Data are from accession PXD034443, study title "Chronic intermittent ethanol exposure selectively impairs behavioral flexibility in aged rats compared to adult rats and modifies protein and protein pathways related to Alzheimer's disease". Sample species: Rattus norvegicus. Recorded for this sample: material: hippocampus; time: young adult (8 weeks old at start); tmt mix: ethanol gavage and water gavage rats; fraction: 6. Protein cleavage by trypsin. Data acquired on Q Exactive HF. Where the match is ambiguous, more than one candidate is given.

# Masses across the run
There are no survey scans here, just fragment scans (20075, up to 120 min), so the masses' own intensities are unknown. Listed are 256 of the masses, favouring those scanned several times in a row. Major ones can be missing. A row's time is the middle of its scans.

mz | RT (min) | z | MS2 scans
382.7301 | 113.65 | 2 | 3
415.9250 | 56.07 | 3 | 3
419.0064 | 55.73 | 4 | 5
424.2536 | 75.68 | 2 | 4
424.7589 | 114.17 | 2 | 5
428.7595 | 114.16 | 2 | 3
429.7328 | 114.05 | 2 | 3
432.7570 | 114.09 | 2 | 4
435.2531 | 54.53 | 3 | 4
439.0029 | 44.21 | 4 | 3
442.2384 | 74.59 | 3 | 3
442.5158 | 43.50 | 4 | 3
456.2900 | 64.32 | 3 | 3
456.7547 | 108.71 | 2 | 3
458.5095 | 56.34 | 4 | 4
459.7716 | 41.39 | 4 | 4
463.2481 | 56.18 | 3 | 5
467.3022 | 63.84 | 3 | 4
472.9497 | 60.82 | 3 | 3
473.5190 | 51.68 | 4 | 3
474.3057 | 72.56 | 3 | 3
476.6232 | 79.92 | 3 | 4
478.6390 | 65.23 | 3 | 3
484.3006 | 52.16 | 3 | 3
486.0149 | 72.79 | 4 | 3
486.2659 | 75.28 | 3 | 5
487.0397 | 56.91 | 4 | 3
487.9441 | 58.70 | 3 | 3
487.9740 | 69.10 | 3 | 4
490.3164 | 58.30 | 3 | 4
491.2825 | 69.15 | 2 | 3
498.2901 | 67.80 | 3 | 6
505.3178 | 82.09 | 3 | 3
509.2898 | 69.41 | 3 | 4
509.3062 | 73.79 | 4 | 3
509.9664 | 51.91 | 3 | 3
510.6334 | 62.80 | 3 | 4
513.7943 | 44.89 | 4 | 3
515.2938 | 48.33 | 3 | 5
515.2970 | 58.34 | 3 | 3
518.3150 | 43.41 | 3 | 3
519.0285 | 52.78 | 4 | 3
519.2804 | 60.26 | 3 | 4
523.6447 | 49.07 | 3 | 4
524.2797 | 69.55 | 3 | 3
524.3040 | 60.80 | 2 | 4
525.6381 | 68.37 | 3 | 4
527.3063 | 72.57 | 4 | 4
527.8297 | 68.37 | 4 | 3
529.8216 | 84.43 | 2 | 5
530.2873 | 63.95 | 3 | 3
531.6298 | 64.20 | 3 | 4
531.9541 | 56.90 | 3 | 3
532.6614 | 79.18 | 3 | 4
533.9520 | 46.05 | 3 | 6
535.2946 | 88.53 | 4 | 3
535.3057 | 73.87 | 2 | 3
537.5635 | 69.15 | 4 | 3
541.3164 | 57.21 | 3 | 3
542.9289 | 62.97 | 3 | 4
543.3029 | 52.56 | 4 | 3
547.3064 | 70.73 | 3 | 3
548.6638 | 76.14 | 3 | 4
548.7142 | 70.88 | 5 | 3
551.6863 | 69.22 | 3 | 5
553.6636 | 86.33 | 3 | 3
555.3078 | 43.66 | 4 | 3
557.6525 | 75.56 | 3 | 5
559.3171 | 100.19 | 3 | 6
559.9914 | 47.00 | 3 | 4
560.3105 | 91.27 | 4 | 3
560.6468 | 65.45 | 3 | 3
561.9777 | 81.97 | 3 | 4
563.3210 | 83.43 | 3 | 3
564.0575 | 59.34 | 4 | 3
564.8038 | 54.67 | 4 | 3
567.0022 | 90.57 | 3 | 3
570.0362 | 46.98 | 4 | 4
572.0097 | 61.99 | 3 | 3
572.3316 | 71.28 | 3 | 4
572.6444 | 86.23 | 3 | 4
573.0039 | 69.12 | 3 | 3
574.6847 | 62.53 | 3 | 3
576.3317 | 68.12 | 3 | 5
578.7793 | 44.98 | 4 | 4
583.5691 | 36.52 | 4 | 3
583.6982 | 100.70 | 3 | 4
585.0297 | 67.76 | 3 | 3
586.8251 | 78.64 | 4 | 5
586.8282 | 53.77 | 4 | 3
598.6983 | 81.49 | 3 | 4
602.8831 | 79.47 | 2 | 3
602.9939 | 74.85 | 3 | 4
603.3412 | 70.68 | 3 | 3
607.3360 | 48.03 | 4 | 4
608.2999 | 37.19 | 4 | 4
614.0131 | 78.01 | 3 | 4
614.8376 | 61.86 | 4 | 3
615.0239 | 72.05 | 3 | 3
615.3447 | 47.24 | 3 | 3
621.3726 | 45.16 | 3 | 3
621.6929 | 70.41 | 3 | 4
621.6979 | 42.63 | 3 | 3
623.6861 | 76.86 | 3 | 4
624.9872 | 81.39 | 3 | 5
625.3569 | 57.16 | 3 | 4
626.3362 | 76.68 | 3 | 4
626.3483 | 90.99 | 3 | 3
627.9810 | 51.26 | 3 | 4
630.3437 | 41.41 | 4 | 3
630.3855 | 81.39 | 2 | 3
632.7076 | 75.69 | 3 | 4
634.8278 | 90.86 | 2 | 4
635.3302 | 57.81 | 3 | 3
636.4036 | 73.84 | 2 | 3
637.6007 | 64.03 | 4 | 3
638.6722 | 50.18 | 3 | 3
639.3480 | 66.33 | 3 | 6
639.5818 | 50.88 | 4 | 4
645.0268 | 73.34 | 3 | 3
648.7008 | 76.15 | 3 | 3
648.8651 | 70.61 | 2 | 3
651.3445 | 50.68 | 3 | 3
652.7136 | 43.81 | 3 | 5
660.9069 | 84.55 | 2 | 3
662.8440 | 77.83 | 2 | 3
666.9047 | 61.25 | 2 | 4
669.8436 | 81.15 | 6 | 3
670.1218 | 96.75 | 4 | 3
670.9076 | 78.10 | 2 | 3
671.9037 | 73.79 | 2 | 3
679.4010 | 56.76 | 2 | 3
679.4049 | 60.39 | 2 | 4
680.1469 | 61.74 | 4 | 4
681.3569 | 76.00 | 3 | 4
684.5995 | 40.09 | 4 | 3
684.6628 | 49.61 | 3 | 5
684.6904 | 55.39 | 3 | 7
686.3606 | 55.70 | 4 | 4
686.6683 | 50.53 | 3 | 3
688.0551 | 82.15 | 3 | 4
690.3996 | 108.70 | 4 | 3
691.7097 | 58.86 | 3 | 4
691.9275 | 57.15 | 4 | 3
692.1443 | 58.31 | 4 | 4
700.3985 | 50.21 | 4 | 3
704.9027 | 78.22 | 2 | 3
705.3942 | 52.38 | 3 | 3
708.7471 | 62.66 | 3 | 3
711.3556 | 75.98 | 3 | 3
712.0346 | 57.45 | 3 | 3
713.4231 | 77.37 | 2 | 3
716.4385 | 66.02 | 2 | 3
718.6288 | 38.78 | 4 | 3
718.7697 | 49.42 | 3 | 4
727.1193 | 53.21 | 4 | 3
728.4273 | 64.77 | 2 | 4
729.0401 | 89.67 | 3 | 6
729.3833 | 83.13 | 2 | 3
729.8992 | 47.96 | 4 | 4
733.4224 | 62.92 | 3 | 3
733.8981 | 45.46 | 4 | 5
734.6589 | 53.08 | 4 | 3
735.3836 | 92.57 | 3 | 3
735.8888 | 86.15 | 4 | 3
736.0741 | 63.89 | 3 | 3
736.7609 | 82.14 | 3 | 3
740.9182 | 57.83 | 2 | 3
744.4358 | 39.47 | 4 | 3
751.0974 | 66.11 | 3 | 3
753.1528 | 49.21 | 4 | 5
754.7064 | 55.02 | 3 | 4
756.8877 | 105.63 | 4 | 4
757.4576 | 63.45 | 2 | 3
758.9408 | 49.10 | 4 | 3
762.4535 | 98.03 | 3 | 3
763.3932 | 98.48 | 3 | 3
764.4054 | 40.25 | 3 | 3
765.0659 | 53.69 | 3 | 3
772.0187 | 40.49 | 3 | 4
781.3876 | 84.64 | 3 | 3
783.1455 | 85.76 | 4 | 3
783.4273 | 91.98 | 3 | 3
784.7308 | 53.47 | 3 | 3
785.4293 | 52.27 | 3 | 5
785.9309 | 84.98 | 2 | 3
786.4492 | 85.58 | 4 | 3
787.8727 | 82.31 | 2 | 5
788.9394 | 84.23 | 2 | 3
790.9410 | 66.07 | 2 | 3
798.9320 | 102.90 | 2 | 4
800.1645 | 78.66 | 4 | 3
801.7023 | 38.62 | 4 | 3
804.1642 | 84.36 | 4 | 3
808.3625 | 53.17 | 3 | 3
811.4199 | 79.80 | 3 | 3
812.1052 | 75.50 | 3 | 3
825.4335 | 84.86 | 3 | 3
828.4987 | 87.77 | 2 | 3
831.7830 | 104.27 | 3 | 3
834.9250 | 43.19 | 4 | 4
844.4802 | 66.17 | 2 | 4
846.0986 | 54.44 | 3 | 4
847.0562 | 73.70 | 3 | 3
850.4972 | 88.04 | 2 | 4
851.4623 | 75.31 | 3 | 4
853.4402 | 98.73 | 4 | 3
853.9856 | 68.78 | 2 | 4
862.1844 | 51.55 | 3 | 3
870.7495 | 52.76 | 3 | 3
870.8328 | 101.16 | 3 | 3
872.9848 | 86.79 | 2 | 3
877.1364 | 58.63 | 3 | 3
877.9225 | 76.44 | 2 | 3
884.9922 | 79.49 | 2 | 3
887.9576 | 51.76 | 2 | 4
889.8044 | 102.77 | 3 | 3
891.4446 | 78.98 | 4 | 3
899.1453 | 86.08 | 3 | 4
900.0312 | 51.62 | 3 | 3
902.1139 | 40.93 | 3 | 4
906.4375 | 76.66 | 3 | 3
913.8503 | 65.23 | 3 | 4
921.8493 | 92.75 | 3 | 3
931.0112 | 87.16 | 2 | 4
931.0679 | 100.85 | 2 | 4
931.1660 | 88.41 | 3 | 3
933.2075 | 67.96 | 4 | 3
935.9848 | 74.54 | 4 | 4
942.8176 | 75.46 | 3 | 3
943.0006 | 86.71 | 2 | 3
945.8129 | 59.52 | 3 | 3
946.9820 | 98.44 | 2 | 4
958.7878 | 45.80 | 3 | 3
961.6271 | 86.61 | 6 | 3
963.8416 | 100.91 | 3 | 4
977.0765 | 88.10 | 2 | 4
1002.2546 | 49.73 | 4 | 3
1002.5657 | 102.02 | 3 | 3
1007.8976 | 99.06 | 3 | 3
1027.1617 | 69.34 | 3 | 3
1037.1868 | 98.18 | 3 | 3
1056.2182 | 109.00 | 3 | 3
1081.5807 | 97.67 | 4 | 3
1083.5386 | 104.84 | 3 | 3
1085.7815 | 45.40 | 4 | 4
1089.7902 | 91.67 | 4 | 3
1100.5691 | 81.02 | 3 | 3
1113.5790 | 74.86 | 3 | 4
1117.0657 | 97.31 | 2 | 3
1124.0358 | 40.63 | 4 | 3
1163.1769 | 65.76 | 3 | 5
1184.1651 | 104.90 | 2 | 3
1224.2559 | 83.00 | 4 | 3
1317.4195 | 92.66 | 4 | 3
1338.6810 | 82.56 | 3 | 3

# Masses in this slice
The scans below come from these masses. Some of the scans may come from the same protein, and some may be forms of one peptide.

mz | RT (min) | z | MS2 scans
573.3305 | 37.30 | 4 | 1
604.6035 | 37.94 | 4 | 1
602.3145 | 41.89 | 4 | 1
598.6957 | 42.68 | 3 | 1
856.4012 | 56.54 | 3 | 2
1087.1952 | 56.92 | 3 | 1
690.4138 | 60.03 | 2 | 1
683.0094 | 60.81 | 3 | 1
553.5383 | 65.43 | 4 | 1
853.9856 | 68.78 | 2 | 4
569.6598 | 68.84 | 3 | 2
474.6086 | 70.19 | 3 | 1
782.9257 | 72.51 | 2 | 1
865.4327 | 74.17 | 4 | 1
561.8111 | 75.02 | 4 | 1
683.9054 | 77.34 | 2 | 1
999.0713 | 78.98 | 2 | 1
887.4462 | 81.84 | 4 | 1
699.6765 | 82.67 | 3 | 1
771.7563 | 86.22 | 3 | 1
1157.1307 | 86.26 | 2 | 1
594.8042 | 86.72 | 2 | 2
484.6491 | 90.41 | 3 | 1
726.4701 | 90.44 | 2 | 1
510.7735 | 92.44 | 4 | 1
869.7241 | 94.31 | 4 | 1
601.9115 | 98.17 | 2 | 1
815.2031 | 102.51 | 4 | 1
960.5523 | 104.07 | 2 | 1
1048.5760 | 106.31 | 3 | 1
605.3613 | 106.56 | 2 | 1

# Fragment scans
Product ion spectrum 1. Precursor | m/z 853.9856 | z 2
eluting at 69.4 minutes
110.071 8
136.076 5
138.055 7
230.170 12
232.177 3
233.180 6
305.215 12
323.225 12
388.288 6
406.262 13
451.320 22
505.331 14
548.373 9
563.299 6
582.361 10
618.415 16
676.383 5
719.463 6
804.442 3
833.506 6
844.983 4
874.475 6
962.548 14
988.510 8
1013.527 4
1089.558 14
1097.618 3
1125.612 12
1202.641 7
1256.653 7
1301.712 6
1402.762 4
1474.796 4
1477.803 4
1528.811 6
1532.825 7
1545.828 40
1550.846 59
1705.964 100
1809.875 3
Annotation: imm Y (136.076) | intact tag (305.215) | b1 (406.262) | y1 (451.320) | b2 (505.331) | y2 (582.361) | b3 (618.415) | b4 (719.463) | b5 (833.506) | precursor-H2O^2 (844.983) | y4 (874.475) | b6 (962.548) | y5 (988.510) | y6 (1089.558) | a7 (1097.618) | b7 (1125.612) | y7 (1202.641) | b8 (1256.653) | y8 (1301.712)
Candidate: [+304.2071]-TVITNEYMK[+304.2071]
Confidence in the match: confident, 99%
Other candidates: none in contention
Source protein: Phosphatidylinositol transfer protein alpha isoform (Pitpna, P16446)

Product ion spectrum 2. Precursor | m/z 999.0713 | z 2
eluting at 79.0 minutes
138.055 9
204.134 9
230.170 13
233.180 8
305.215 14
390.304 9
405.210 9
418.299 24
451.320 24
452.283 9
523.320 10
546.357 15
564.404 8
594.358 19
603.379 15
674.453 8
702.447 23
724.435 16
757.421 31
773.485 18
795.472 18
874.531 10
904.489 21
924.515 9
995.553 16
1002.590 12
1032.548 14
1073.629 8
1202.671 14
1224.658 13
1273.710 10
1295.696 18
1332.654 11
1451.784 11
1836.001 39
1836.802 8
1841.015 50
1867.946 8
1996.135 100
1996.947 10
Annotation: intact tag (305.215) | a1 (390.304) | b1 (418.299) | y1 (451.320) | b2 (546.357) | y2 (564.404) | b3 (603.379) | a4 (674.453) | b4 (702.447) | y3 (724.435) | b5 (773.485) | y4 (795.472) | b6 (874.531) | y5 (924.515) | y6 (995.553) | b7 (1002.590) | b8 (1073.629) | b9 (1202.671) | y8 (1224.658) | b10 (1273.710) | y9 (1295.696) | y11 (1451.784)
Candidate: [+304.2071]-LQGVATQAEAC[+57.0215]LK[+304.2071]
Confidence in the match: confident, 99%
Other candidates: none in contention
Source protein: E3 ubiquitin-protein ligase TTC3 (Ttc3, D3ZSP7)

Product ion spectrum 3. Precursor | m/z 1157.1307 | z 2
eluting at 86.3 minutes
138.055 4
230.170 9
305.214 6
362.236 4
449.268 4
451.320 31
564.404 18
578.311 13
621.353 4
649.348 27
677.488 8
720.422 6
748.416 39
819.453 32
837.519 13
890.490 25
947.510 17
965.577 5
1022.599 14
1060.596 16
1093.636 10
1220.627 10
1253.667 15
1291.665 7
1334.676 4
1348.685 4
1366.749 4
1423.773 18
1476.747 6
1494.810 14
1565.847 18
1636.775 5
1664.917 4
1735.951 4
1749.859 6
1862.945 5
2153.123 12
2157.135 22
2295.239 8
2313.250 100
Annotation: intact tag (305.214) | b1 (362.236) | b2 (449.268) | y1 (451.320) | y2 (564.404) | b3 (578.311) | a4 (621.353) | b4 (649.348) | y3 (677.488) | a5 (720.422) | b5 (748.416) | b6 (819.453) | y4 (837.519) | b7 (890.490) | b8 (947.510) | y5 (965.577) | y6 (1022.599) | b9 (1060.596) | y7 (1093.636) | b10 (1220.627) | y8 (1253.667) | b11 (1291.665) | b12 (1348.685) | y9 (1366.749) | y10 (1423.773) | b13 (1476.747) | y11 (1494.810) | y12 (1565.847) | b14 (1636.775) | y13 (1664.917) | y14 (1735.951) | b15 (1749.859) | b16 (1862.945) | precursor (2313.250)
Candidate: [+304.2071]-GSEAVAAGLC[+57.0215]AGQC[+57.0215]ILK[+304.2071]
Confidence in the match: confident, 99%
Other candidates: none in contention
Source protein: Phosphatidylinositol 3,4,5-trisphosphate-dependent Rac exchanger 1 protein (Prex1, A0A8I6GLR6)

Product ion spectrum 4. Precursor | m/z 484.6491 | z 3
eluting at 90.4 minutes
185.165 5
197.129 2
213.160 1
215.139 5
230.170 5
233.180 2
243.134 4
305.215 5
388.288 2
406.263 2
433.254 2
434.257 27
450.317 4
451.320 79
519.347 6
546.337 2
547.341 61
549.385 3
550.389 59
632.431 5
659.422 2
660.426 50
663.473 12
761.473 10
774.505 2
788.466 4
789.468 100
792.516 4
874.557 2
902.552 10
Annotation: IV-CO internal (185.165) | IV internal (213.160) | LE-CO internal (215.139) | LE internal (243.134) | intact tag (305.215) | a1 (406.263) | b1 (434.257) | y1 (451.320) | a2 (519.347) | b2 (547.341) | y2 (550.389) | a3 (632.431) | b3 (660.426) | y3 (663.473) | a4 (761.473) | y4-H2O (774.505) | b4 (789.468) | y4 (792.516) | a5 (874.557) | b5 (902.552)
Candidate: [+304.2071]-ELLEIVK[+304.2071]
Confidence in the match: confident, 99%
Other candidates: none in contention
Source protein: S-adenosylmethionine synthase isoform type-2 (Mat2a, P18298)

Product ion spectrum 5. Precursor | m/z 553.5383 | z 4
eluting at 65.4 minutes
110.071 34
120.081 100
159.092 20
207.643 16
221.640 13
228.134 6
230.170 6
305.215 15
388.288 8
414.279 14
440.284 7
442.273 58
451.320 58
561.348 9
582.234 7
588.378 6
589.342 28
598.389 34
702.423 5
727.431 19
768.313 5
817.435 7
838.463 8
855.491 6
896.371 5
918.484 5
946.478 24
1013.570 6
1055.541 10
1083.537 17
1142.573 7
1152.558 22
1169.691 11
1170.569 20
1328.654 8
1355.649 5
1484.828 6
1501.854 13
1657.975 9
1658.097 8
Annotation: imm H (110.071) | imm F (120.081) | imm W (159.092) | b1^2 (221.640) | intact tag (305.215) | a1 (414.279) | b1 (442.273) | y1 (451.320) | a2 (561.348) | PMEHS internal (582.234) | b2 (589.342) | y2 (598.389) | y3 (727.431) | PMEHSW internal (768.313) | b4 (817.435) | y4-NH3 (838.463) | y4 (855.491) | a5 (918.484) | b5 (946.478) | a6 (1055.541) | b6 (1083.537) | a7 (1142.573) | b7-H2O (1152.558) | b7 (1170.569)
Candidate: [+304.2071]-HFPMEHSWQEFK[+304.2071]
Confidence in the match: confident, 99%
Other candidates: none in contention
Source protein: Phosphatidylinositol 3,4,5-trisphosphate-dependent Rac exchanger 1 protein (Prex1, A0A8I6GLR6)

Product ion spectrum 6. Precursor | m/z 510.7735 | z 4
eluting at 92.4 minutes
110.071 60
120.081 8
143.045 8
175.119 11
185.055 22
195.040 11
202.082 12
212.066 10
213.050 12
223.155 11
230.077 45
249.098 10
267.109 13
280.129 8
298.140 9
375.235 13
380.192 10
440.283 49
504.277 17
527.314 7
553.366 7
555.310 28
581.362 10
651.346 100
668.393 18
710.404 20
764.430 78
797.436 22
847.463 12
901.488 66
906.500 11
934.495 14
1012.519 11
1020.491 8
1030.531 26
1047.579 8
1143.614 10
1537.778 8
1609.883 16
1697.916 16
Annotation: imm H (110.071) | imm F (120.081) | y1 (175.119) | EH-H2O internal (249.098) | EH internal (267.109) | y3 (375.235) | IEH internal (380.192) | y4 (504.277) | y5 (651.346) | y6 (764.430) | y7 (901.488) | y8-H2O (1012.519) | y8 (1030.531) | y9 (1143.614)
Candidate: [+304.2071]-DNLSYIEHIFEISR
Confidence in the match: confident, 99%
Other candidates: none in contention
Source protein: Astrocytic phosphoprotein PEA-15 (Pea15, Q5U318)

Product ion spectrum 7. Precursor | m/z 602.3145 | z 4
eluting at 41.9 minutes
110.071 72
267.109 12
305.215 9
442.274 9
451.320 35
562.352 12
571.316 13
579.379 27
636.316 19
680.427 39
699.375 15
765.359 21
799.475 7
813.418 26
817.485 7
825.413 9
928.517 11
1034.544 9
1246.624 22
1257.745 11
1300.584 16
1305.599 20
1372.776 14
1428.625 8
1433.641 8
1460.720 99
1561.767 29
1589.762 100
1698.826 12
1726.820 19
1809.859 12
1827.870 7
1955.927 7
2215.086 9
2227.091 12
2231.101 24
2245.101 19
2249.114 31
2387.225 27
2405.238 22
Annotation: imm H (110.071) | EH internal (267.109) | intact tag (305.215) | y1 (451.320) | y2-NH3 (562.352) | y2 (579.379) | b3 (636.316) | y3 (680.427) | b4 (765.359) | y4-H2O (799.475) | y4 (817.485) | y5-H2O (928.517) | b6 (1034.544) | b8 (1246.624) | b10 (1460.720) | a11 (1561.767) | b11 (1589.762) | a12 (1698.826) | b12 (1726.820) | b13-H2O (1809.859) | b13 (1827.870) | b14 (1955.927)
Candidate: [+304.2071]-SEDELRPDVDEHTQK[+304.2071]
Confidence in the match: confident, 99%
Other candidates: none in contention
Source protein: RALBP1 associated Eps domain containing 1 (Reps1, A0ABK0LDV5)

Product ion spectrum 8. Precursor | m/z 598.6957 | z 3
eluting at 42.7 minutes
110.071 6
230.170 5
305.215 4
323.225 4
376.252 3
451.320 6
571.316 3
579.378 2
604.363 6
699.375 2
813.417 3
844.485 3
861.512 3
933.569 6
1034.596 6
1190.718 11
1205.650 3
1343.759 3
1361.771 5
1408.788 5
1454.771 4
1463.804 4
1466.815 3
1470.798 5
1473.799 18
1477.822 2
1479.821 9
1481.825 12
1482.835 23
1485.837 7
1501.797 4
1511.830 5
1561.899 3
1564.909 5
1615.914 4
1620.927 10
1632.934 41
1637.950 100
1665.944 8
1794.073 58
Annotation: intact tag (305.215) | b1 (376.252) | y1 (451.320) | y2 (579.378) | b3 (604.363) | b5-NH3 (844.485) | b5 (861.512) | y6 (933.569) | y8 (1190.718) | b10 (1343.759) | precursor (1794.073)
Candidate: [+304.2071]-AVETRPSGLQK[+304.2071]
Confidence in the match: fairly confident, 90%
Other candidates: none in contention
Source protein: MAP7 domain-containing protein 1 (Map7d1, A0A8I5ZM56)

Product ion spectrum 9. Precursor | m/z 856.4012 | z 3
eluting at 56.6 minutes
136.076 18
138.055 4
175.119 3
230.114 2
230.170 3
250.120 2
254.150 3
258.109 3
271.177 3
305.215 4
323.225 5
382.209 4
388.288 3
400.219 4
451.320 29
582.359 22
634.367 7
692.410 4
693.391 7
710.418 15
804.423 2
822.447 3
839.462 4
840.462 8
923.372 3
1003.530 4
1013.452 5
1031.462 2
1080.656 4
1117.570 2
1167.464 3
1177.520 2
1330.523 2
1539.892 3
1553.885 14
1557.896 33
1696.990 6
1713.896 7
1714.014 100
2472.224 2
Annotation: imm Y (136.076) | b3-H2O (254.150) | intact tag (305.215) | b4-H2O (382.209) | b4 (400.219) | y1 (451.320) | y2 (582.359) | y3-H2O (692.410) | y3-NH3 (693.391) | y3 (710.418) | y4 (839.462) | b11-H2O (1013.452) | b11 (1031.462)
Candidate: LGTQPDSGSSTYQENYEQMK[+304.2071]
Confidence in the match: fairly confident, 90%
Other candidates: none in contention
Source protein: Methylcrotonoyl-CoA carboxylase beta chain, mitochondrial (Mccc2, Q5XIT9)

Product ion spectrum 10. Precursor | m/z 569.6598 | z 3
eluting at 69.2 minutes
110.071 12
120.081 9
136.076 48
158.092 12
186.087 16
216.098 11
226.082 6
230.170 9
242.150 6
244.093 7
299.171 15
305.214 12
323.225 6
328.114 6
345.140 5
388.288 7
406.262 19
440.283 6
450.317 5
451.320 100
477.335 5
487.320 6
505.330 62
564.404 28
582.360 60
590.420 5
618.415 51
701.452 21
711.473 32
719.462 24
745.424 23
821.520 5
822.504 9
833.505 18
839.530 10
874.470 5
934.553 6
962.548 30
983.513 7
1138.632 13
The same neutral mass as scan 1, at another charge and at about the same time. Recurring here: scan 1's b2, b3, b4, b5, b6, y1, y2 and y4.
Annotation: imm Y (136.076) | TN internal (216.098) | NE-H2O internal (226.082) | NE internal (244.093) | intact tag (305.214) | TNE internal (345.140) | b1 (406.262) | y1 (451.320) | a2 (477.335) | b2-H2O (487.320) | b2 (505.330) | y2 (582.360) | a3 (590.420) | b3 (618.415) | b4-H2O (701.452) | b4 (719.462) | y3 (745.424) | b5 (833.505) | y4 (874.470) | a6 (934.553) | b6 (962.548)
Candidate: [+304.2071]-TVITNEYMK[+304.2071]
Confidence in the match: confident, 99%
Other candidates: none in contention
Source protein: Phosphatidylinositol transfer protein alpha isoform (Pitpna, P16446)

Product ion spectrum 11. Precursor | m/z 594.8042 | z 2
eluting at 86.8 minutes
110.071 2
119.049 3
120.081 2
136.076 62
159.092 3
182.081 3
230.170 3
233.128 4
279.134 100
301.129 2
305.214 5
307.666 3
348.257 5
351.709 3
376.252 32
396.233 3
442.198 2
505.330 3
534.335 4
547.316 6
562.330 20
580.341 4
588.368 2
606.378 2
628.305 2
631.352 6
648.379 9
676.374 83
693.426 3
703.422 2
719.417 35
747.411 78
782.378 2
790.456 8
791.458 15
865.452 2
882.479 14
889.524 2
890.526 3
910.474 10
Annotation: imm Y (136.076) | imm W (159.092) | y1 (182.081) | y2 (279.134) | WN internal (301.129) | intact tag (305.214) | a1 (348.257) | b1 (376.252) | y3 (442.198) | a2 (534.335) | b2 (562.330) | a3 (648.379) | b3 (676.374) | a4 (719.417) | b4 (747.411) | a5 (882.479) | b5 (910.474)
Candidate: [+304.2071]-AWNAYPY
Confidence in the match: confident, 98%
Other candidates: none in contention
Source protein: Phosphatidylinositol transfer protein alpha isoform (Pitpna, P16446) (or a close relative)

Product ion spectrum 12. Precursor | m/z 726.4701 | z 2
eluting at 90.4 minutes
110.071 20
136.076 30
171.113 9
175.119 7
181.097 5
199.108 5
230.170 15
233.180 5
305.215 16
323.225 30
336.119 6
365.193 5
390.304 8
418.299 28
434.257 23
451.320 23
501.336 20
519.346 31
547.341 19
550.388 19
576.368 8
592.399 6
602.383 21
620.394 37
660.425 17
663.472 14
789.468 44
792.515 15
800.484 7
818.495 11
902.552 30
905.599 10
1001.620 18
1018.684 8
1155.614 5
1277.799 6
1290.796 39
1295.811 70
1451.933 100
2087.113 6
The same neutral mass as scan 4, at another charge and at about the same time. The peaks in common include scan 4's b2, b3, b4, b5, y1, y2, y3 and y4.
Annotation: intact tag (305.215) | b1 (434.257) | y1 (451.320) | y6-NH3^2 (501.336) | a2 (519.346) | b2 (547.341) | y2 (550.388) | b3 (660.425) | y3 (663.472) | b4 (789.468) | y4 (792.515) | b5 (902.552) | y5 (905.599) | b6 (1001.620) | y6 (1018.684) | precursor (1451.933)
Candidate: [+304.2071]-ELLEIVK[+304.2071]
Confidence in the match: confident, 99%
Other candidates: none in contention
Source protein: S-adenosylmethionine synthase isoform type-2 (Mat2a, P18298)

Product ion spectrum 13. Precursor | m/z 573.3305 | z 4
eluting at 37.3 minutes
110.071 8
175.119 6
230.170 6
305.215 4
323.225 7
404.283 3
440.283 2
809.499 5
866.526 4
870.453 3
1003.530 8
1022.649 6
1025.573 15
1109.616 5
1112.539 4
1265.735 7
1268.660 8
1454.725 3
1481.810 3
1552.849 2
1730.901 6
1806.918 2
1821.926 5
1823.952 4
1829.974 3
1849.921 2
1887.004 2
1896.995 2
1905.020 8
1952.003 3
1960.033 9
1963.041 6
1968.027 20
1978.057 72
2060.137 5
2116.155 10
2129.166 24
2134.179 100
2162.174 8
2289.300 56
Annotation: y1 (175.119) | intact tag (305.215) | b1 (404.283) | y4 (809.499) | b4 (1022.649) | y6 (1025.573) | b6 (1265.735) | y8 (1268.660) | y10 (1454.725) | b8 (1481.810) | b9 (1552.849)
Candidate: [+304.2071]-VK[+304.2071]ADQDSEAMK[+304.2071]R
Confidence in the match: confident, 99%
Other candidates: none in contention
Source protein: Talin 2 (Tln2, D3ZA84)

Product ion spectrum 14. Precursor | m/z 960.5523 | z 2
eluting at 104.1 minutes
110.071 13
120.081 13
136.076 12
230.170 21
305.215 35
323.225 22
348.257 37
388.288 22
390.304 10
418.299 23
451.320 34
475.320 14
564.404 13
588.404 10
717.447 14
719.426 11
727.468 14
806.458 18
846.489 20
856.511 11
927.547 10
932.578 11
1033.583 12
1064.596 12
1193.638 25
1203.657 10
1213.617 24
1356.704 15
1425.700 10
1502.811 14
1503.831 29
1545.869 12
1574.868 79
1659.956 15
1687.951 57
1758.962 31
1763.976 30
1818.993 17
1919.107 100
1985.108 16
Annotation: imm F (120.081) | imm Y (136.076) | intact tag (305.215) | a1 (390.304) | b1 (418.299) | y1 (451.320) | b2 (475.320) | y2 (564.404) | b3 (588.404) | b4 (717.447) | y3 (727.468) | b5 (846.489) | y4 (856.511) | y5 (927.547) | b7 (1064.596) | b8 (1193.638) | y7 (1203.657) | b9 (1356.704) | y10 (1502.811)
Candidate: [+304.2071]-IGIEEFAEYLK[+304.2071]
Confidence in the match: confident, 99%
Other candidates: none in contention
Source protein: Lysophosphatidylcholine acyltransferase 2 (Lpcat2, A0ABK0LFE3)

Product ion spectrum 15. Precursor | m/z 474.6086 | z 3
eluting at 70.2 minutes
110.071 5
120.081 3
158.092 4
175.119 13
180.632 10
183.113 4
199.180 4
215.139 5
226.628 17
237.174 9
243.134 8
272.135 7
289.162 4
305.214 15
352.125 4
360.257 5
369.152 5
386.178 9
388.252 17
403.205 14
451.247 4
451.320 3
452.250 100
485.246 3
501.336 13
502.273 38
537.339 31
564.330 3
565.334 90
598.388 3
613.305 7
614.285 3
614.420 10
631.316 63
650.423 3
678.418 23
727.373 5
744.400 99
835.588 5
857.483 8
Annotation: y1-NH3 (158.092) | y1 (175.119) | LE-CO internal (215.139) | LE internal (243.134) | y2-NH3 (272.135) | y2 (289.162) | intact tag (305.214) | y3-NH3 (386.178) | y3 (403.205) | b1 (452.250) | y4-NH3 (485.246) | b2-CH4SO (501.336) | y4 (502.273) | a2 (537.339) | b2 (565.334) | y5-H2O (613.305) | y5-NH3 (614.285) | b3-CH4SO (614.420) | y5 (631.316) | a3 (650.423) | b3 (678.418) | y6-NH3 (727.373) | y6 (744.400) | y7 (857.483)
Candidate: [+304.2071]-M[+15.9949]ILLEVNNR
Confidence in the match: confident, 99%
Other candidates: none in contention
Source protein: Actin-related protein 2/3 complex subunit 2 (Arpc2, P85970)

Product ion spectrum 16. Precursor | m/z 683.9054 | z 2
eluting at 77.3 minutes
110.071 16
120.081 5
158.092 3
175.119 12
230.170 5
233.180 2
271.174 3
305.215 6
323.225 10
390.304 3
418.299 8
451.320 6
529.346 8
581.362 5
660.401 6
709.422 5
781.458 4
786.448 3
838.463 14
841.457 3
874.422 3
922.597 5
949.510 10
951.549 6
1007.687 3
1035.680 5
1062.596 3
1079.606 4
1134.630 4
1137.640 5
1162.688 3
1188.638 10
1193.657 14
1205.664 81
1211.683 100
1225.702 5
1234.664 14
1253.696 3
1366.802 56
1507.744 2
Annotation: y1-NH3 (158.092) | y1 (175.119) | y2-NH3 (271.174) | intact tag (305.215) | a1 (390.304) | b1 (418.299) | y4 (529.346) | b2 (581.362) | b3 (709.422) | y6 (786.448) | b4 (838.463) | y7 (949.510) | b5 (951.549) | b6 (1079.606) | precursor (1366.802)
Candidate: [+304.2071]-LYQELQIR
Confidence in the match: confident, 99%
Other candidates: none in contention
Source protein: Protein phosphatase 1, regulatory subunit 13B (Ppp1r13b, A0ABK0LM46)

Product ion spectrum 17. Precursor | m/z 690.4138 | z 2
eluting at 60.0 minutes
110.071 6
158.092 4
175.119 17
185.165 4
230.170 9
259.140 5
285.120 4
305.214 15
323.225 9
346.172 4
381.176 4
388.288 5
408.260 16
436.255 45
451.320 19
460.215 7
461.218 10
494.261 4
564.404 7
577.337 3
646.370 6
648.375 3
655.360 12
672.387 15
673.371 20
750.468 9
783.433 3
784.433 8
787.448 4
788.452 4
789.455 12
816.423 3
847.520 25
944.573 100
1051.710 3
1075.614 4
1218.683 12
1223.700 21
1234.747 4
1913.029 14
Annotation: intact tag (305.214) | PPGE internal (381.176) | a1 (408.260) | b1 (436.255) | y1 (451.320) | PPGEI internal (494.261) | y2 (564.404) | y4 (750.468) | b5 (816.423) | y5 (847.520) | y6 (944.573)
Candidate: [+304.2071]-MPPGEIK[+304.2071]
Confidence in the match: confident, 99%
Other candidates: none in contention
Source protein: NADH dehydrogenase [ubiquinone] iron-sulfur protein 2, mitochondrial (Ndufs2, Q641Y2)

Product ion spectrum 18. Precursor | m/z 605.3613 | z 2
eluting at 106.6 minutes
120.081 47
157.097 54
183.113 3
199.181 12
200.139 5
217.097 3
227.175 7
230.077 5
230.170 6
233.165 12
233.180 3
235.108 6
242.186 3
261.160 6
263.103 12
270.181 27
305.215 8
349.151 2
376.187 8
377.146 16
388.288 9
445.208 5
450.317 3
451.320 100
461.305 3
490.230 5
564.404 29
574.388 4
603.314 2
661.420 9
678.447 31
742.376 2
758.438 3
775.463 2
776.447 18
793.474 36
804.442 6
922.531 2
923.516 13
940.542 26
Annotation: imm F (120.081) | intact tag (305.215) | b3 (678.447) | y6 (758.438) | b4-H2O (775.463) | b4 (793.474)
Candidate: [+304.2071]-FLLDLER
Confidence in the match: fairly confident, 90%
Other candidates: none in contention
Source protein: A disintegrin and metalloproteinase with thrombospondin motifs 5 (Adamts5, Q6TY19)

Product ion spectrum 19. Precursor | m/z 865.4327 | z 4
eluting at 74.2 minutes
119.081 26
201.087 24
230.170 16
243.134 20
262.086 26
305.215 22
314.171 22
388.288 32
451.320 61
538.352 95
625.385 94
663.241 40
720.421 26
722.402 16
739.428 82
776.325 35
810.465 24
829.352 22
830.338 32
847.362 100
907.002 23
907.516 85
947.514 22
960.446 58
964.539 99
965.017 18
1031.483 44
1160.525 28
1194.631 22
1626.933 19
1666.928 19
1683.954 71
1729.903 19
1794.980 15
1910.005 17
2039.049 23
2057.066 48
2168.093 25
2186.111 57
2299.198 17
Annotation: AE internal (201.087) | EL internal (243.134) | b2 (262.086) | intact tag (305.215) | ELA internal (314.171) | y1 (451.320) | y2 (538.352) | y3 (625.385) | b6 (663.241) | EGK[+304.2071]T internal (720.421) | y4-NH3 (722.402) | y4 (739.428) | b7 (776.325) | y5 (810.465) | b8-H2O (829.352) | b8-NH3 (830.338) | b8 (847.362) | y12^2 (907.002) | y6 (907.516) | y7-NH3 (947.514) | b9 (960.446) | y7 (964.539) | b10 (1031.483) | b11 (1160.525) | y9 (1194.631) | y10 (1626.933) | y11-NH3 (1666.928) | y11 (1683.954) | y12-H2O (1794.980) | y13-H2O (1910.005) | y14-H2O (2039.049) | y14 (2057.066) | y15-H2O (2168.093) | y15 (2186.111) | y16 (2299.198)
Candidate: TC[+57.0215]ASNELALAELEEDEGK[+304.2071]TEGPANSSK[+304.2071]
Confidence in the match: confident, 99%
Other candidates: none in contention
Source protein: Ras-related protein Rab-15 (Rab15, P35289)

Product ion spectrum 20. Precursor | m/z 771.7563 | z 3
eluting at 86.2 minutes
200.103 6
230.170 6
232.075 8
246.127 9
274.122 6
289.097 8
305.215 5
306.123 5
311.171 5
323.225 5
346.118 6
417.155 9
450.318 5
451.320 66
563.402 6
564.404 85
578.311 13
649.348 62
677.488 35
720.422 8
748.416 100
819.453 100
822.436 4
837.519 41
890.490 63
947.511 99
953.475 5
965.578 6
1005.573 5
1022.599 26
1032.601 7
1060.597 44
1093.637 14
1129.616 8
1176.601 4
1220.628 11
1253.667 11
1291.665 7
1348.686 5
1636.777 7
The same neutral mass as scan 3, at another charge and at about the same time. Shared peaks include that scan's y1, y2, y3, y4, y5, y6, y7 and y8.
Annotation: AAG internal (200.103) | C[+57.0215]A internal (232.075) | LC[+57.0215]-CO internal (246.127) | LC[+57.0215] internal (274.122) | QC[+57.0215] internal (289.097) | intact tag (305.215) | GQC[+57.0215] internal (346.118) | C[+57.0215]AGQ internal (417.155) | y1 (451.320) | y2 (564.404) | b3 (578.311) | b4 (649.348) | y3 (677.488) | a5 (720.422) | b5 (748.416) | b6 (819.453) | y4 (837.519) | b7 (890.490) | b8 (947.511) | y5 (965.578) | y6-NH3 (1005.573) | y6 (1022.599) | a9 (1032.601) | b9 (1060.597) | y7 (1093.637) | b10 (1220.628) | y8 (1253.667) | b11 (1291.665) | b12 (1348.686) | b14 (1636.777)
Candidate: [+304.2071]-GSEAVAAGLC[+57.0215]AGQC[+57.0215]ILK[+304.2071]
Confidence in the match: confident, 99%
Other candidates: none in contention
Source protein: Phosphatidylinositol 3,4,5-trisphosphate-dependent Rac exchanger 1 protein (Prex1, A0A8I6GLR6)

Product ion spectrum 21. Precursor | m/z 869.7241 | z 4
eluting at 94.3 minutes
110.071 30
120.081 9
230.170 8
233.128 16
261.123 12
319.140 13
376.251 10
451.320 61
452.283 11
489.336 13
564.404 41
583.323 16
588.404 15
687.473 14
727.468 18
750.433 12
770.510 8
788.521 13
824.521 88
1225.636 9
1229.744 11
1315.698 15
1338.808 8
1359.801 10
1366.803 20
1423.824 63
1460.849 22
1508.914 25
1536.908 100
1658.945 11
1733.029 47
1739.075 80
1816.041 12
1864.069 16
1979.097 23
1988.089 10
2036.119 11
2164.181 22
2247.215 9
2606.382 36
Annotation: imm H (110.071) | PY-CO internal (233.128) | PY internal (261.123) | b1 (376.251) | y1 (451.320) | b2 (489.336) | y2 (564.404) | b3 (588.404) | b4 (687.473) | y3 (727.468) | b5-H2O (770.510) | b5 (788.521) | y4 (824.521) | b9 (1229.744) | a10 (1338.808) | b10 (1366.803) | b11 (1423.824) | a12 (1508.914) | b12 (1536.908) | b14 (1733.029) | b15 (1864.069) | b16 (1979.097) | b17 (2036.119) | b18 (2164.181) | b19-H2O (2247.215)
Candidate: [+304.2071]-ALVVTIQEAHGLPVMDGQTQGSDPYIK[+304.2071]
Confidence in the match: confident, 99%
Other candidates: none in contention
Source protein: Synaptotagmin-11 (Syt11, O08835)

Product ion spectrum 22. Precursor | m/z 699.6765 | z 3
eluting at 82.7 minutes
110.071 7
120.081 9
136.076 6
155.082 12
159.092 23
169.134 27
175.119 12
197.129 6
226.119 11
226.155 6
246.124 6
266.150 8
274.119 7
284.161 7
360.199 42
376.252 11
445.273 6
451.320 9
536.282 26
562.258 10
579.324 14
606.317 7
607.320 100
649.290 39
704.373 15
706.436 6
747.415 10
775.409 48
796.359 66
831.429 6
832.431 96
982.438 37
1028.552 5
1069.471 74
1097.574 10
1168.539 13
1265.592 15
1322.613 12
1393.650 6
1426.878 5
Annotation: imm F (120.081) | GP internal (155.082) | imm W (159.092) | PV-CO internal (169.134) | y1 (175.119) | PV internal (197.129) | PAG internal (226.119) | SW-CO internal (246.124) | PVS-H2O internal (266.150) | SW internal (274.119) | PVS internal (284.161) | y3 (360.199) | b1 (376.252) | b2 (536.282) | y5 (562.258) | a3 (579.324) | b3 (607.320) | y6 (649.290) | b4 (704.373) | a5 (747.415) | b5 (775.409) | y7 (796.359) | b6 (832.431) | y8 (982.438) | b8 (1028.552) | y9 (1069.471) | b9-H2O (1097.574) | y10 (1168.539) | y11 (1265.592) | y12 (1322.613) | y13 (1393.650)
Candidate: [+304.2071]-AC[+57.0215]APAGPVSWFSSDGQR
Confidence in the match: confident, 99%
Other candidates: none in contention
Source protein: RUN domain-containing protein 3A (Rundc3a, A6HJI8)

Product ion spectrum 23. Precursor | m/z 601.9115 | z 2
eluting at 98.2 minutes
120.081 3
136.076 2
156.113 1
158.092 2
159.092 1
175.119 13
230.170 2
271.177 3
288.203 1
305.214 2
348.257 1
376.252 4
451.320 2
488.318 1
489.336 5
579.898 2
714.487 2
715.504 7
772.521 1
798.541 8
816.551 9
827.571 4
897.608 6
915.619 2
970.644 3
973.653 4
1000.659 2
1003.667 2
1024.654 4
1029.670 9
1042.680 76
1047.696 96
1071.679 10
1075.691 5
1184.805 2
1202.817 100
Annotation: y1-NH3 (158.092) | y1 (175.119) | y2-NH3 (271.177) | y2 (288.203) | intact tag (305.214) | a1 (348.257) | b1 (376.252) | y4 (488.318) | b2 (489.336) | y6 (714.487) | b4 (715.504) | b5-H2O (798.541) | b5 (816.551) | y7 (827.571) | b6-H2O (897.608) | b6 (915.619) | precursor (1202.817)
Candidate: [+304.2071]-ALLLTVLR
Confidence in the match: confident, 99%
Other candidates: none in contention
Source protein: Cullin-9 (Cul9, A0A0G2K652)

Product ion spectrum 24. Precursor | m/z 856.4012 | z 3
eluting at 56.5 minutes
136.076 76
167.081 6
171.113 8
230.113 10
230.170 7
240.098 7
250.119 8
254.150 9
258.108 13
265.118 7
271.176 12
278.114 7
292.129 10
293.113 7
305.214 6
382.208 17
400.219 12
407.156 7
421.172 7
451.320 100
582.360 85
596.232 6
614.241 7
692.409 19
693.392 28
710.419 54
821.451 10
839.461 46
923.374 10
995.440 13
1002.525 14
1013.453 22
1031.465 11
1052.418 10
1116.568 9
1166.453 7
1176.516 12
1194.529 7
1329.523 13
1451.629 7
Same precursor as scan 9 and at about the same time. The peaks in common include scan 9's b4, b11, y1, y2, y3 and y4.
Annotation: imm Y (136.076) | b2 (171.113) | TQ internal (230.113) | QE-H2O internal (240.098) | NY-CO internal (250.119) | b3-H2O (254.150) | QE internal (258.108) | TY internal (265.118) | NY internal (278.114) | YQ internal (292.129) | YE internal (293.113) | intact tag (305.214) | b4-H2O (382.208) | b4 (400.219) | ENY internal (407.156) | YQE internal (421.172) | y1 (451.320) | y2 (582.360) | y3-H2O (692.409) | y3-NH3 (693.392) | y3 (710.419) | y4-H2O (821.451) | y4 (839.461) | y5 (1002.525) | b11-H2O (1013.453) | b11 (1031.465) | y6 (1116.568) | b12-H2O (1176.516) | b12 (1194.529) | b14 (1451.629)
Candidate: LGTQPDSGSSTYQENYEQMK[+304.2071]
Confidence in the match: confident, 99%
Other candidates: none in contention
Source protein: Methylcrotonoyl-CoA carboxylase beta chain, mitochondrial (Mccc2, Q5XIT9)

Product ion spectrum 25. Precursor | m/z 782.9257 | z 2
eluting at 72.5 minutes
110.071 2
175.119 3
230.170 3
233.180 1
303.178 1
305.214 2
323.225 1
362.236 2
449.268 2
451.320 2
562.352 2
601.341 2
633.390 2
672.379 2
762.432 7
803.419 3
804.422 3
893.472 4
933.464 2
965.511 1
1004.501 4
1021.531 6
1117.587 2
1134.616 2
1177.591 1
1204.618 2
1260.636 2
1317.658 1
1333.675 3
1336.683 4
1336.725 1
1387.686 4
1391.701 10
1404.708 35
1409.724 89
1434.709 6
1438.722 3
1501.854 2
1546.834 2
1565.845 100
Annotation: y1 (175.119) | y3 (303.178) | intact tag (305.214) | b1 (362.236) | b2 (449.268) | b3 (562.352) | y6 (601.341) | b4 (633.390) | y7 (672.379) | b5 (762.432) | y8 (803.419) | b6 (893.472) | b8 (1021.531) | b9 (1134.616)
Candidate: [+304.2071]-GSLAEMAGLQAGR
Confidence in the match: fairly confident, 90%
Other candidates: none in contention
Source protein: Phosphatidylinositol 3,4,5-trisphosphate-dependent Rac exchanger 1 protein (Prex1, A0A8I6GLR6)

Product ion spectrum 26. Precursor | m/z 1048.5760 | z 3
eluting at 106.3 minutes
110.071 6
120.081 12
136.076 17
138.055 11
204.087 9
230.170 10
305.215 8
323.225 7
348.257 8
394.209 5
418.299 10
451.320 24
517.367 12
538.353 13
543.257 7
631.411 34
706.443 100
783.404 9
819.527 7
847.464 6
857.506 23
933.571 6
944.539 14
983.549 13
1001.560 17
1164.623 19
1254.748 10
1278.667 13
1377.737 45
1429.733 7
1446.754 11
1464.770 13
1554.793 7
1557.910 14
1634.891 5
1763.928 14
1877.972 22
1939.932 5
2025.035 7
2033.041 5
Annotation: imm Y (136.076) | intact tag (305.215) | b1 (418.299) | y1 (451.320) | b2 (517.367) | y2 (538.353) | b3 (631.411) | y4 (706.443) | y5 (819.527) | b5 (857.506) | y6 (933.571) | b6 (944.539) | b7-H2O (983.549) | b7 (1001.560) | b8 (1164.623) | b9 (1278.667) | b10 (1377.737) | b11-H2O (1446.754) | b11 (1464.770)
Candidate: [+304.2071]-LVNPESGYNVSLLYDLENLPASK[+304.2071]
Confidence in the match: confident, 99%
Other candidates: none in contention
Source protein: Actin-related protein 2/3 complex subunit 2 (Arpc2, P85970)

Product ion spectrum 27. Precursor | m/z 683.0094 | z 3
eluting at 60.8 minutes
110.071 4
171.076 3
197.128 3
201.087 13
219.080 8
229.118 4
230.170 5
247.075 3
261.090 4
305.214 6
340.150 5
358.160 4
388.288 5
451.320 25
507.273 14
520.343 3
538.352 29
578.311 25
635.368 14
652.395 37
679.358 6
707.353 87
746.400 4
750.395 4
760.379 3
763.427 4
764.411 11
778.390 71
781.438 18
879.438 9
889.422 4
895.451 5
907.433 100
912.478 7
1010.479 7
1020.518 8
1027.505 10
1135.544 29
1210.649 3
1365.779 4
Annotation: AE internal (201.087) | DM-CO internal (219.080) | ID internal (229.118) | DM internal (247.075) | ME internal (261.090) | intact tag (305.214) | EID-H2O internal (340.150) | EID internal (358.160) | y1 (451.320) | b2 (507.273) | y2-H2O (520.343) | y2 (538.352) | b3 (578.311) | y3-NH3 (635.368) | y3 (652.395) | a4 (679.358) | b4 (707.353) | a5 (750.395) | b5-H2O (760.379) | y4-H2O (763.427) | y4-NH3 (764.411) | b5 (778.390) | y4 (781.438) | a6 (879.438) | b6-H2O (889.422) | y5-NH3 (895.451) | b6 (907.433) | y5 (912.478) | y6-NH3 (1010.479) | b7 (1020.518) | y6 (1027.505) | b8 (1135.544)
Candidate: [+304.2071]-SDAEAEIDMENSK[+304.2071]
Confidence in the match: confident, 99%
Other candidates: none in contention
Source protein: Talin 2 (Tln2, D3ZA84)

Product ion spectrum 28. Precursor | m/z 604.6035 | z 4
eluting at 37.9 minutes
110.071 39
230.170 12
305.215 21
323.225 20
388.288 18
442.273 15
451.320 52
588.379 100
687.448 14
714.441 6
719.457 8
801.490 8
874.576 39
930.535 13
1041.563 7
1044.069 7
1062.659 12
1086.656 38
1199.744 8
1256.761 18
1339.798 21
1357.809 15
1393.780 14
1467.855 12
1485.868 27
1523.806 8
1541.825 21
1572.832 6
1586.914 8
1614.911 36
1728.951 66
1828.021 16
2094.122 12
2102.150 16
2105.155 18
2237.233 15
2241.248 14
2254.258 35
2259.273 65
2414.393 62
Annotation: imm H (110.071) | intact tag (305.215) | b1 (442.273) | y1 (451.320) | y2 (588.379) | y3 (687.448) | y4 (801.490) | b2 (874.576) | y5 (930.535) | y6-NH3 (1041.563) | b4 (1086.656) | b5 (1199.744) | b6 (1256.761) | b7-H2O (1339.798) | b7 (1357.809) | b8-H2O (1467.855) | b8 (1485.868) | y11-H2O (1523.806) | y11 (1541.825) | a9 (1586.914) | b9 (1614.911) | b10 (1728.951) | b11 (1828.021)
Candidate: [+304.2071]-HK[+304.2071]PDLGTQENVHK[+304.2071]
Confidence in the match: confident, 99%
Other candidates: none in contention
Source protein: Phosphatidylinositol transfer protein alpha isoform (Pitpna, P16446)

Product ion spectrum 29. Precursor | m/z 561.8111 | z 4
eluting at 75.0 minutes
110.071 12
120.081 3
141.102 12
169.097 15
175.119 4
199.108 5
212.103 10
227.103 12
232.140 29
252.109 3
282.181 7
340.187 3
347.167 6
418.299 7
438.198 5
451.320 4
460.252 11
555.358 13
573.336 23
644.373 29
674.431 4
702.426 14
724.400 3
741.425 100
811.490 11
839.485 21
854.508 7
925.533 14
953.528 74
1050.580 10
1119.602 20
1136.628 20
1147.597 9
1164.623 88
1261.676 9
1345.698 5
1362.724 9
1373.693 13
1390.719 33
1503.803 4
Annotation: imm H (110.071) | imm F (120.081) | PA-CO internal (141.102) | PA internal (169.097) | y1 (175.119) | PE-CO internal (199.108) | NP internal (212.103) | PE internal (227.103) | y2 (232.140) | HN internal (252.109) | IPA internal (282.181) | PEI internal (340.187) | y3 (347.167) | b1 (418.299) | PNPE internal (438.198) | y4 (460.252) | b2 (555.358) | y5 (573.336) | y6 (644.373) | a3 (674.431) | b3 (702.426) | y7-NH3 (724.400) | y7 (741.425) | a4 (811.490) | b4 (839.485) | y8 (854.508) | a5 (925.533) | b5 (953.528) | b6 (1050.580) | a7 (1136.628) | b7-NH3 (1147.597) | b7 (1164.623) | b8 (1261.676) | a9 (1362.724) | b9-NH3 (1373.693) | b9 (1390.719) | b10 (1503.803)
Candidate: [+304.2071]-LHFHNPNPEIPALLDGR
Confidence in the match: confident, 99%
Other candidates: none in contention
Source protein: Fatty acid synthase (Fasn, P12785)

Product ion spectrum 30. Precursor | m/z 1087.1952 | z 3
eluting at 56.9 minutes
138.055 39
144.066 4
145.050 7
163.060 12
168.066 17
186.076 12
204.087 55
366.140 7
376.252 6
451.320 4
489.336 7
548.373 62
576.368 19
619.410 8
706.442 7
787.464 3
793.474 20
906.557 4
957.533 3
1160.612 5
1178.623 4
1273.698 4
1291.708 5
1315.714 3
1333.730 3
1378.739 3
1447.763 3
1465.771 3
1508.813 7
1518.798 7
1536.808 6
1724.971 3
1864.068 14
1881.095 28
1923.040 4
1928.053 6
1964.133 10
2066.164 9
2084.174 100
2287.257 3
Annotation: HexNAc fragment (138.055) | HexNAc fragment (144.066) | HexNAc-2H2O (168.066) | HexNAc-H2O (186.076) | HexNAc (204.087) | HexHexNAc (366.140) | b1 (376.252) | y1 (451.320) | b2 (489.336) | y2 (548.373) | b3 (576.368) | y3 (619.410) | y4 (706.442) | b5 (787.464) | y5 (793.474) | y6 (906.557) | b7-H2O (957.533) | b11-H2O (1315.714) | b11 (1333.730) | Y0 (1881.095) | Y1 (2084.174) | Y2 (2287.257)
Candidate: [+304.2071]-ALSPN[+1378.4757]STISSAPK[+304.2071]
Confidence in the match: fairly confident, 90%
Other candidates: none in contention
Source protein: Similar to SUN2 (Predicted), isoform CRA_a (Sun2, A6HST7)

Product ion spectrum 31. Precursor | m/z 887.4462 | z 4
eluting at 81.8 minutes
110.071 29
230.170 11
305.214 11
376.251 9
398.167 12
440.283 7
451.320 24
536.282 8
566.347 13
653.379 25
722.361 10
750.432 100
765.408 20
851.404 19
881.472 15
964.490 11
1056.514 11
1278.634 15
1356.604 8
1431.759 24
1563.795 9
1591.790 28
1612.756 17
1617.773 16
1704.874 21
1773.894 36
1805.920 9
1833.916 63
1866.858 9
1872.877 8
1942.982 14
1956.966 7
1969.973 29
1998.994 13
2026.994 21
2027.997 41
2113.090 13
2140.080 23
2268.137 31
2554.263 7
Annotation: none
Candidate: not identified

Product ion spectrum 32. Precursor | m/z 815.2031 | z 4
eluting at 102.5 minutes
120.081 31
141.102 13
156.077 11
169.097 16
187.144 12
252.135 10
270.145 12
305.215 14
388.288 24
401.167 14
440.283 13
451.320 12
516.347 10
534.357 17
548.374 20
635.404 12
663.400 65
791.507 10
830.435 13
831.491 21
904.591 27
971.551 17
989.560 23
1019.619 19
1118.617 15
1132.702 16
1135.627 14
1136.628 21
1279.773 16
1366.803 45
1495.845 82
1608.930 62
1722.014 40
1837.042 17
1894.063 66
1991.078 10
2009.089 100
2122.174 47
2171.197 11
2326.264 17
Annotation: imm F (120.081) | PA-CO internal (141.102) | PA internal (169.097) | PAT-H2O internal (252.135) | PAT internal (270.145) | intact tag (305.215) | IDGD internal (401.167) | y1 (451.320) | b2-H2O (516.347) | b2 (534.357) | y2 (548.374) | a3 (635.404) | b3 (663.400) | y4 (791.507) | b5 (831.491) | y5 (904.591) | b7-H2O (971.551) | b7 (989.560) | y6 (1019.619) | b8-H2O (1118.617) | y7 (1132.702) | b8 (1136.628) | y8 (1279.773) | y9 (1366.803) | y10 (1495.845) | y11 (1608.930) | y12 (1722.014) | y13 (1837.042) | y14 (1894.063) | y15-H2O (1991.078) | y15 (2009.089) | y16 (2122.174) | y18 (2326.264)
Candidate: K[+304.2071]TEPATGFIDGDLIESFLDISRPK[+304.2071]
Confidence in the match: fairly confident, 95%
Other candidates: none in contention
Source protein: DNA damage-binding protein 1 (Ddb1, Q9ESW0)

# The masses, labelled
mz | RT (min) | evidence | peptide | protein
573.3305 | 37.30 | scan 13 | [+304.2071]-VK[+304.2071]ADQDSEAMK[+304.2071]R | Tln2
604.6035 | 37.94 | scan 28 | [+304.2071]-HK[+304.2071]PDLGTQENVHK[+304.2071] | Pitpna
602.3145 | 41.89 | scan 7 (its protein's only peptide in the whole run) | [+304.2071]-SEDELRPDVDEHTQK[+304.2071] | Reps1 (rests on one peptide)
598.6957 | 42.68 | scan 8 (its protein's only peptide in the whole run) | [+304.2071]-AVETRPSGLQK[+304.2071] | Map7d1 (rests on one peptide)
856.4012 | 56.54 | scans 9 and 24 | LGTQPDSGSSTYQENYEQMK[+304.2071] | Mccc2
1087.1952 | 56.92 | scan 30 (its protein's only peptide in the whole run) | [+304.2071]-ALSPN[+1378.4757]STISSAPK[+304.2071] | Sun2 (rests on one peptide)
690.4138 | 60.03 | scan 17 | [+304.2071]-MPPGEIK[+304.2071] | Ndufs2
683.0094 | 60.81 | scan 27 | [+304.2071]-SDAEAEIDMENSK[+304.2071] | Tln2
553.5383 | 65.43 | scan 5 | [+304.2071]-HFPMEHSWQEFK[+304.2071] | Prex1
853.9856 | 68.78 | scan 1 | [+304.2071]-TVITNEYMK[+304.2071] | Pitpna
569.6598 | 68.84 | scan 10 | [+304.2071]-TVITNEYMK[+304.2071] | Pitpna
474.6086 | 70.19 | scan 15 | [+304.2071]-M[+15.9949]ILLEVNNR | Arpc2
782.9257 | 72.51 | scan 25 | [+304.2071]-GSLAEMAGLQAGR | Prex1
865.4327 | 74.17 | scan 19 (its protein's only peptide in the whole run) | TC[+57.0215]ASNELALAELEEDEGK[+304.2071]TEGPANSSK[+304.2071] | Rab15 (rests on one peptide)
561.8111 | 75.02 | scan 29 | [+304.2071]-LHFHNPNPEIPALLDGR | Fasn
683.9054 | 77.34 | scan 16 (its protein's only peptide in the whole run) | [+304.2071]-LYQELQIR | Ppp1r13b (rests on one peptide)
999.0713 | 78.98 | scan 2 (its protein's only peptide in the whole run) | [+304.2071]-LQGVATQAEAC[+57.0215]LK[+304.2071] | Ttc3 (rests on one peptide)
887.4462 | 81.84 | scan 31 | unknown | -
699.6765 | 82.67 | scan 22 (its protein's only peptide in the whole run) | [+304.2071]-AC[+57.0215]APAGPVSWFSSDGQR | Rundc3a (rests on one peptide)
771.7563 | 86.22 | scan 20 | [+304.2071]-GSEAVAAGLC[+57.0215]AGQC[+57.0215]ILK[+304.2071] | Prex1
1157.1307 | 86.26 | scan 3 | [+304.2071]-GSEAVAAGLC[+57.0215]AGQC[+57.0215]ILK[+304.2071] | Prex1
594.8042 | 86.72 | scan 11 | [+304.2071]-AWNAYPY | Pitpna (or a close relative)
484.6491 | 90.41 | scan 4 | [+304.2071]-ELLEIVK[+304.2071] | Mat2a
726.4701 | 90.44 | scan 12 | [+304.2071]-ELLEIVK[+304.2071] | Mat2a
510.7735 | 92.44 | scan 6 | [+304.2071]-DNLSYIEHIFEISR | Pea15
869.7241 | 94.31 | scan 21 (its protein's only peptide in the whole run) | [+304.2071]-ALVVTIQEAHGLPVMDGQTQGSDPYIK[+304.2071] | Syt11 (rests on one peptide)
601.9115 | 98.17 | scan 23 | [+304.2071]-ALLLTVLR | Cul9
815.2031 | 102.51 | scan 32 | K[+304.2071]TEPATGFIDGDLIESFLDISRPK[+304.2071] | Ddb1
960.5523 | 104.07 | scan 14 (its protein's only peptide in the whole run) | [+304.2071]-IGIEEFAEYLK[+304.2071] | Lpcat2 (rests on one peptide)
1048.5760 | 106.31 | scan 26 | [+304.2071]-LVNPESGYNVSLLYDLENLPASK[+304.2071] | Arpc2
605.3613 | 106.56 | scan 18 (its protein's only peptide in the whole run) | [+304.2071]-FLLDLER | Adamts5 (rests on one peptide)

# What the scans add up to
- Scans 1, 10, 11 and 28: 3 peptides of Phosphatidylinositol transfer protein alpha isoform (Pitpna, P16446). These scans cover residues 88-94, 97-105 and 116-128 of its 271 residues. 1 of the peptides could also come from a close relative.
- Scans 3, 5, 20 and 25: 3 peptides of Phosphatidylinositol 3,4,5-trisphosphate-dependent Rac exchanger 1 protein (Prex1, A0A8I6GLR6). These scans cover residues 649-661, 732-748 and 1237-1248 of its 1646 residues.
- Scans 13 and 27: 2 peptides of Talin 2 (Tln2, D3ZA84). These scans cover residues 847-859 and 2447-2458 of its 2559 residues.
- Scans 15 and 26: 2 peptides of Actin-related protein 2/3 complex subunit 2 (Arpc2, P85970). These scans cover residues 1-9 and 84-106 of its 300 residues.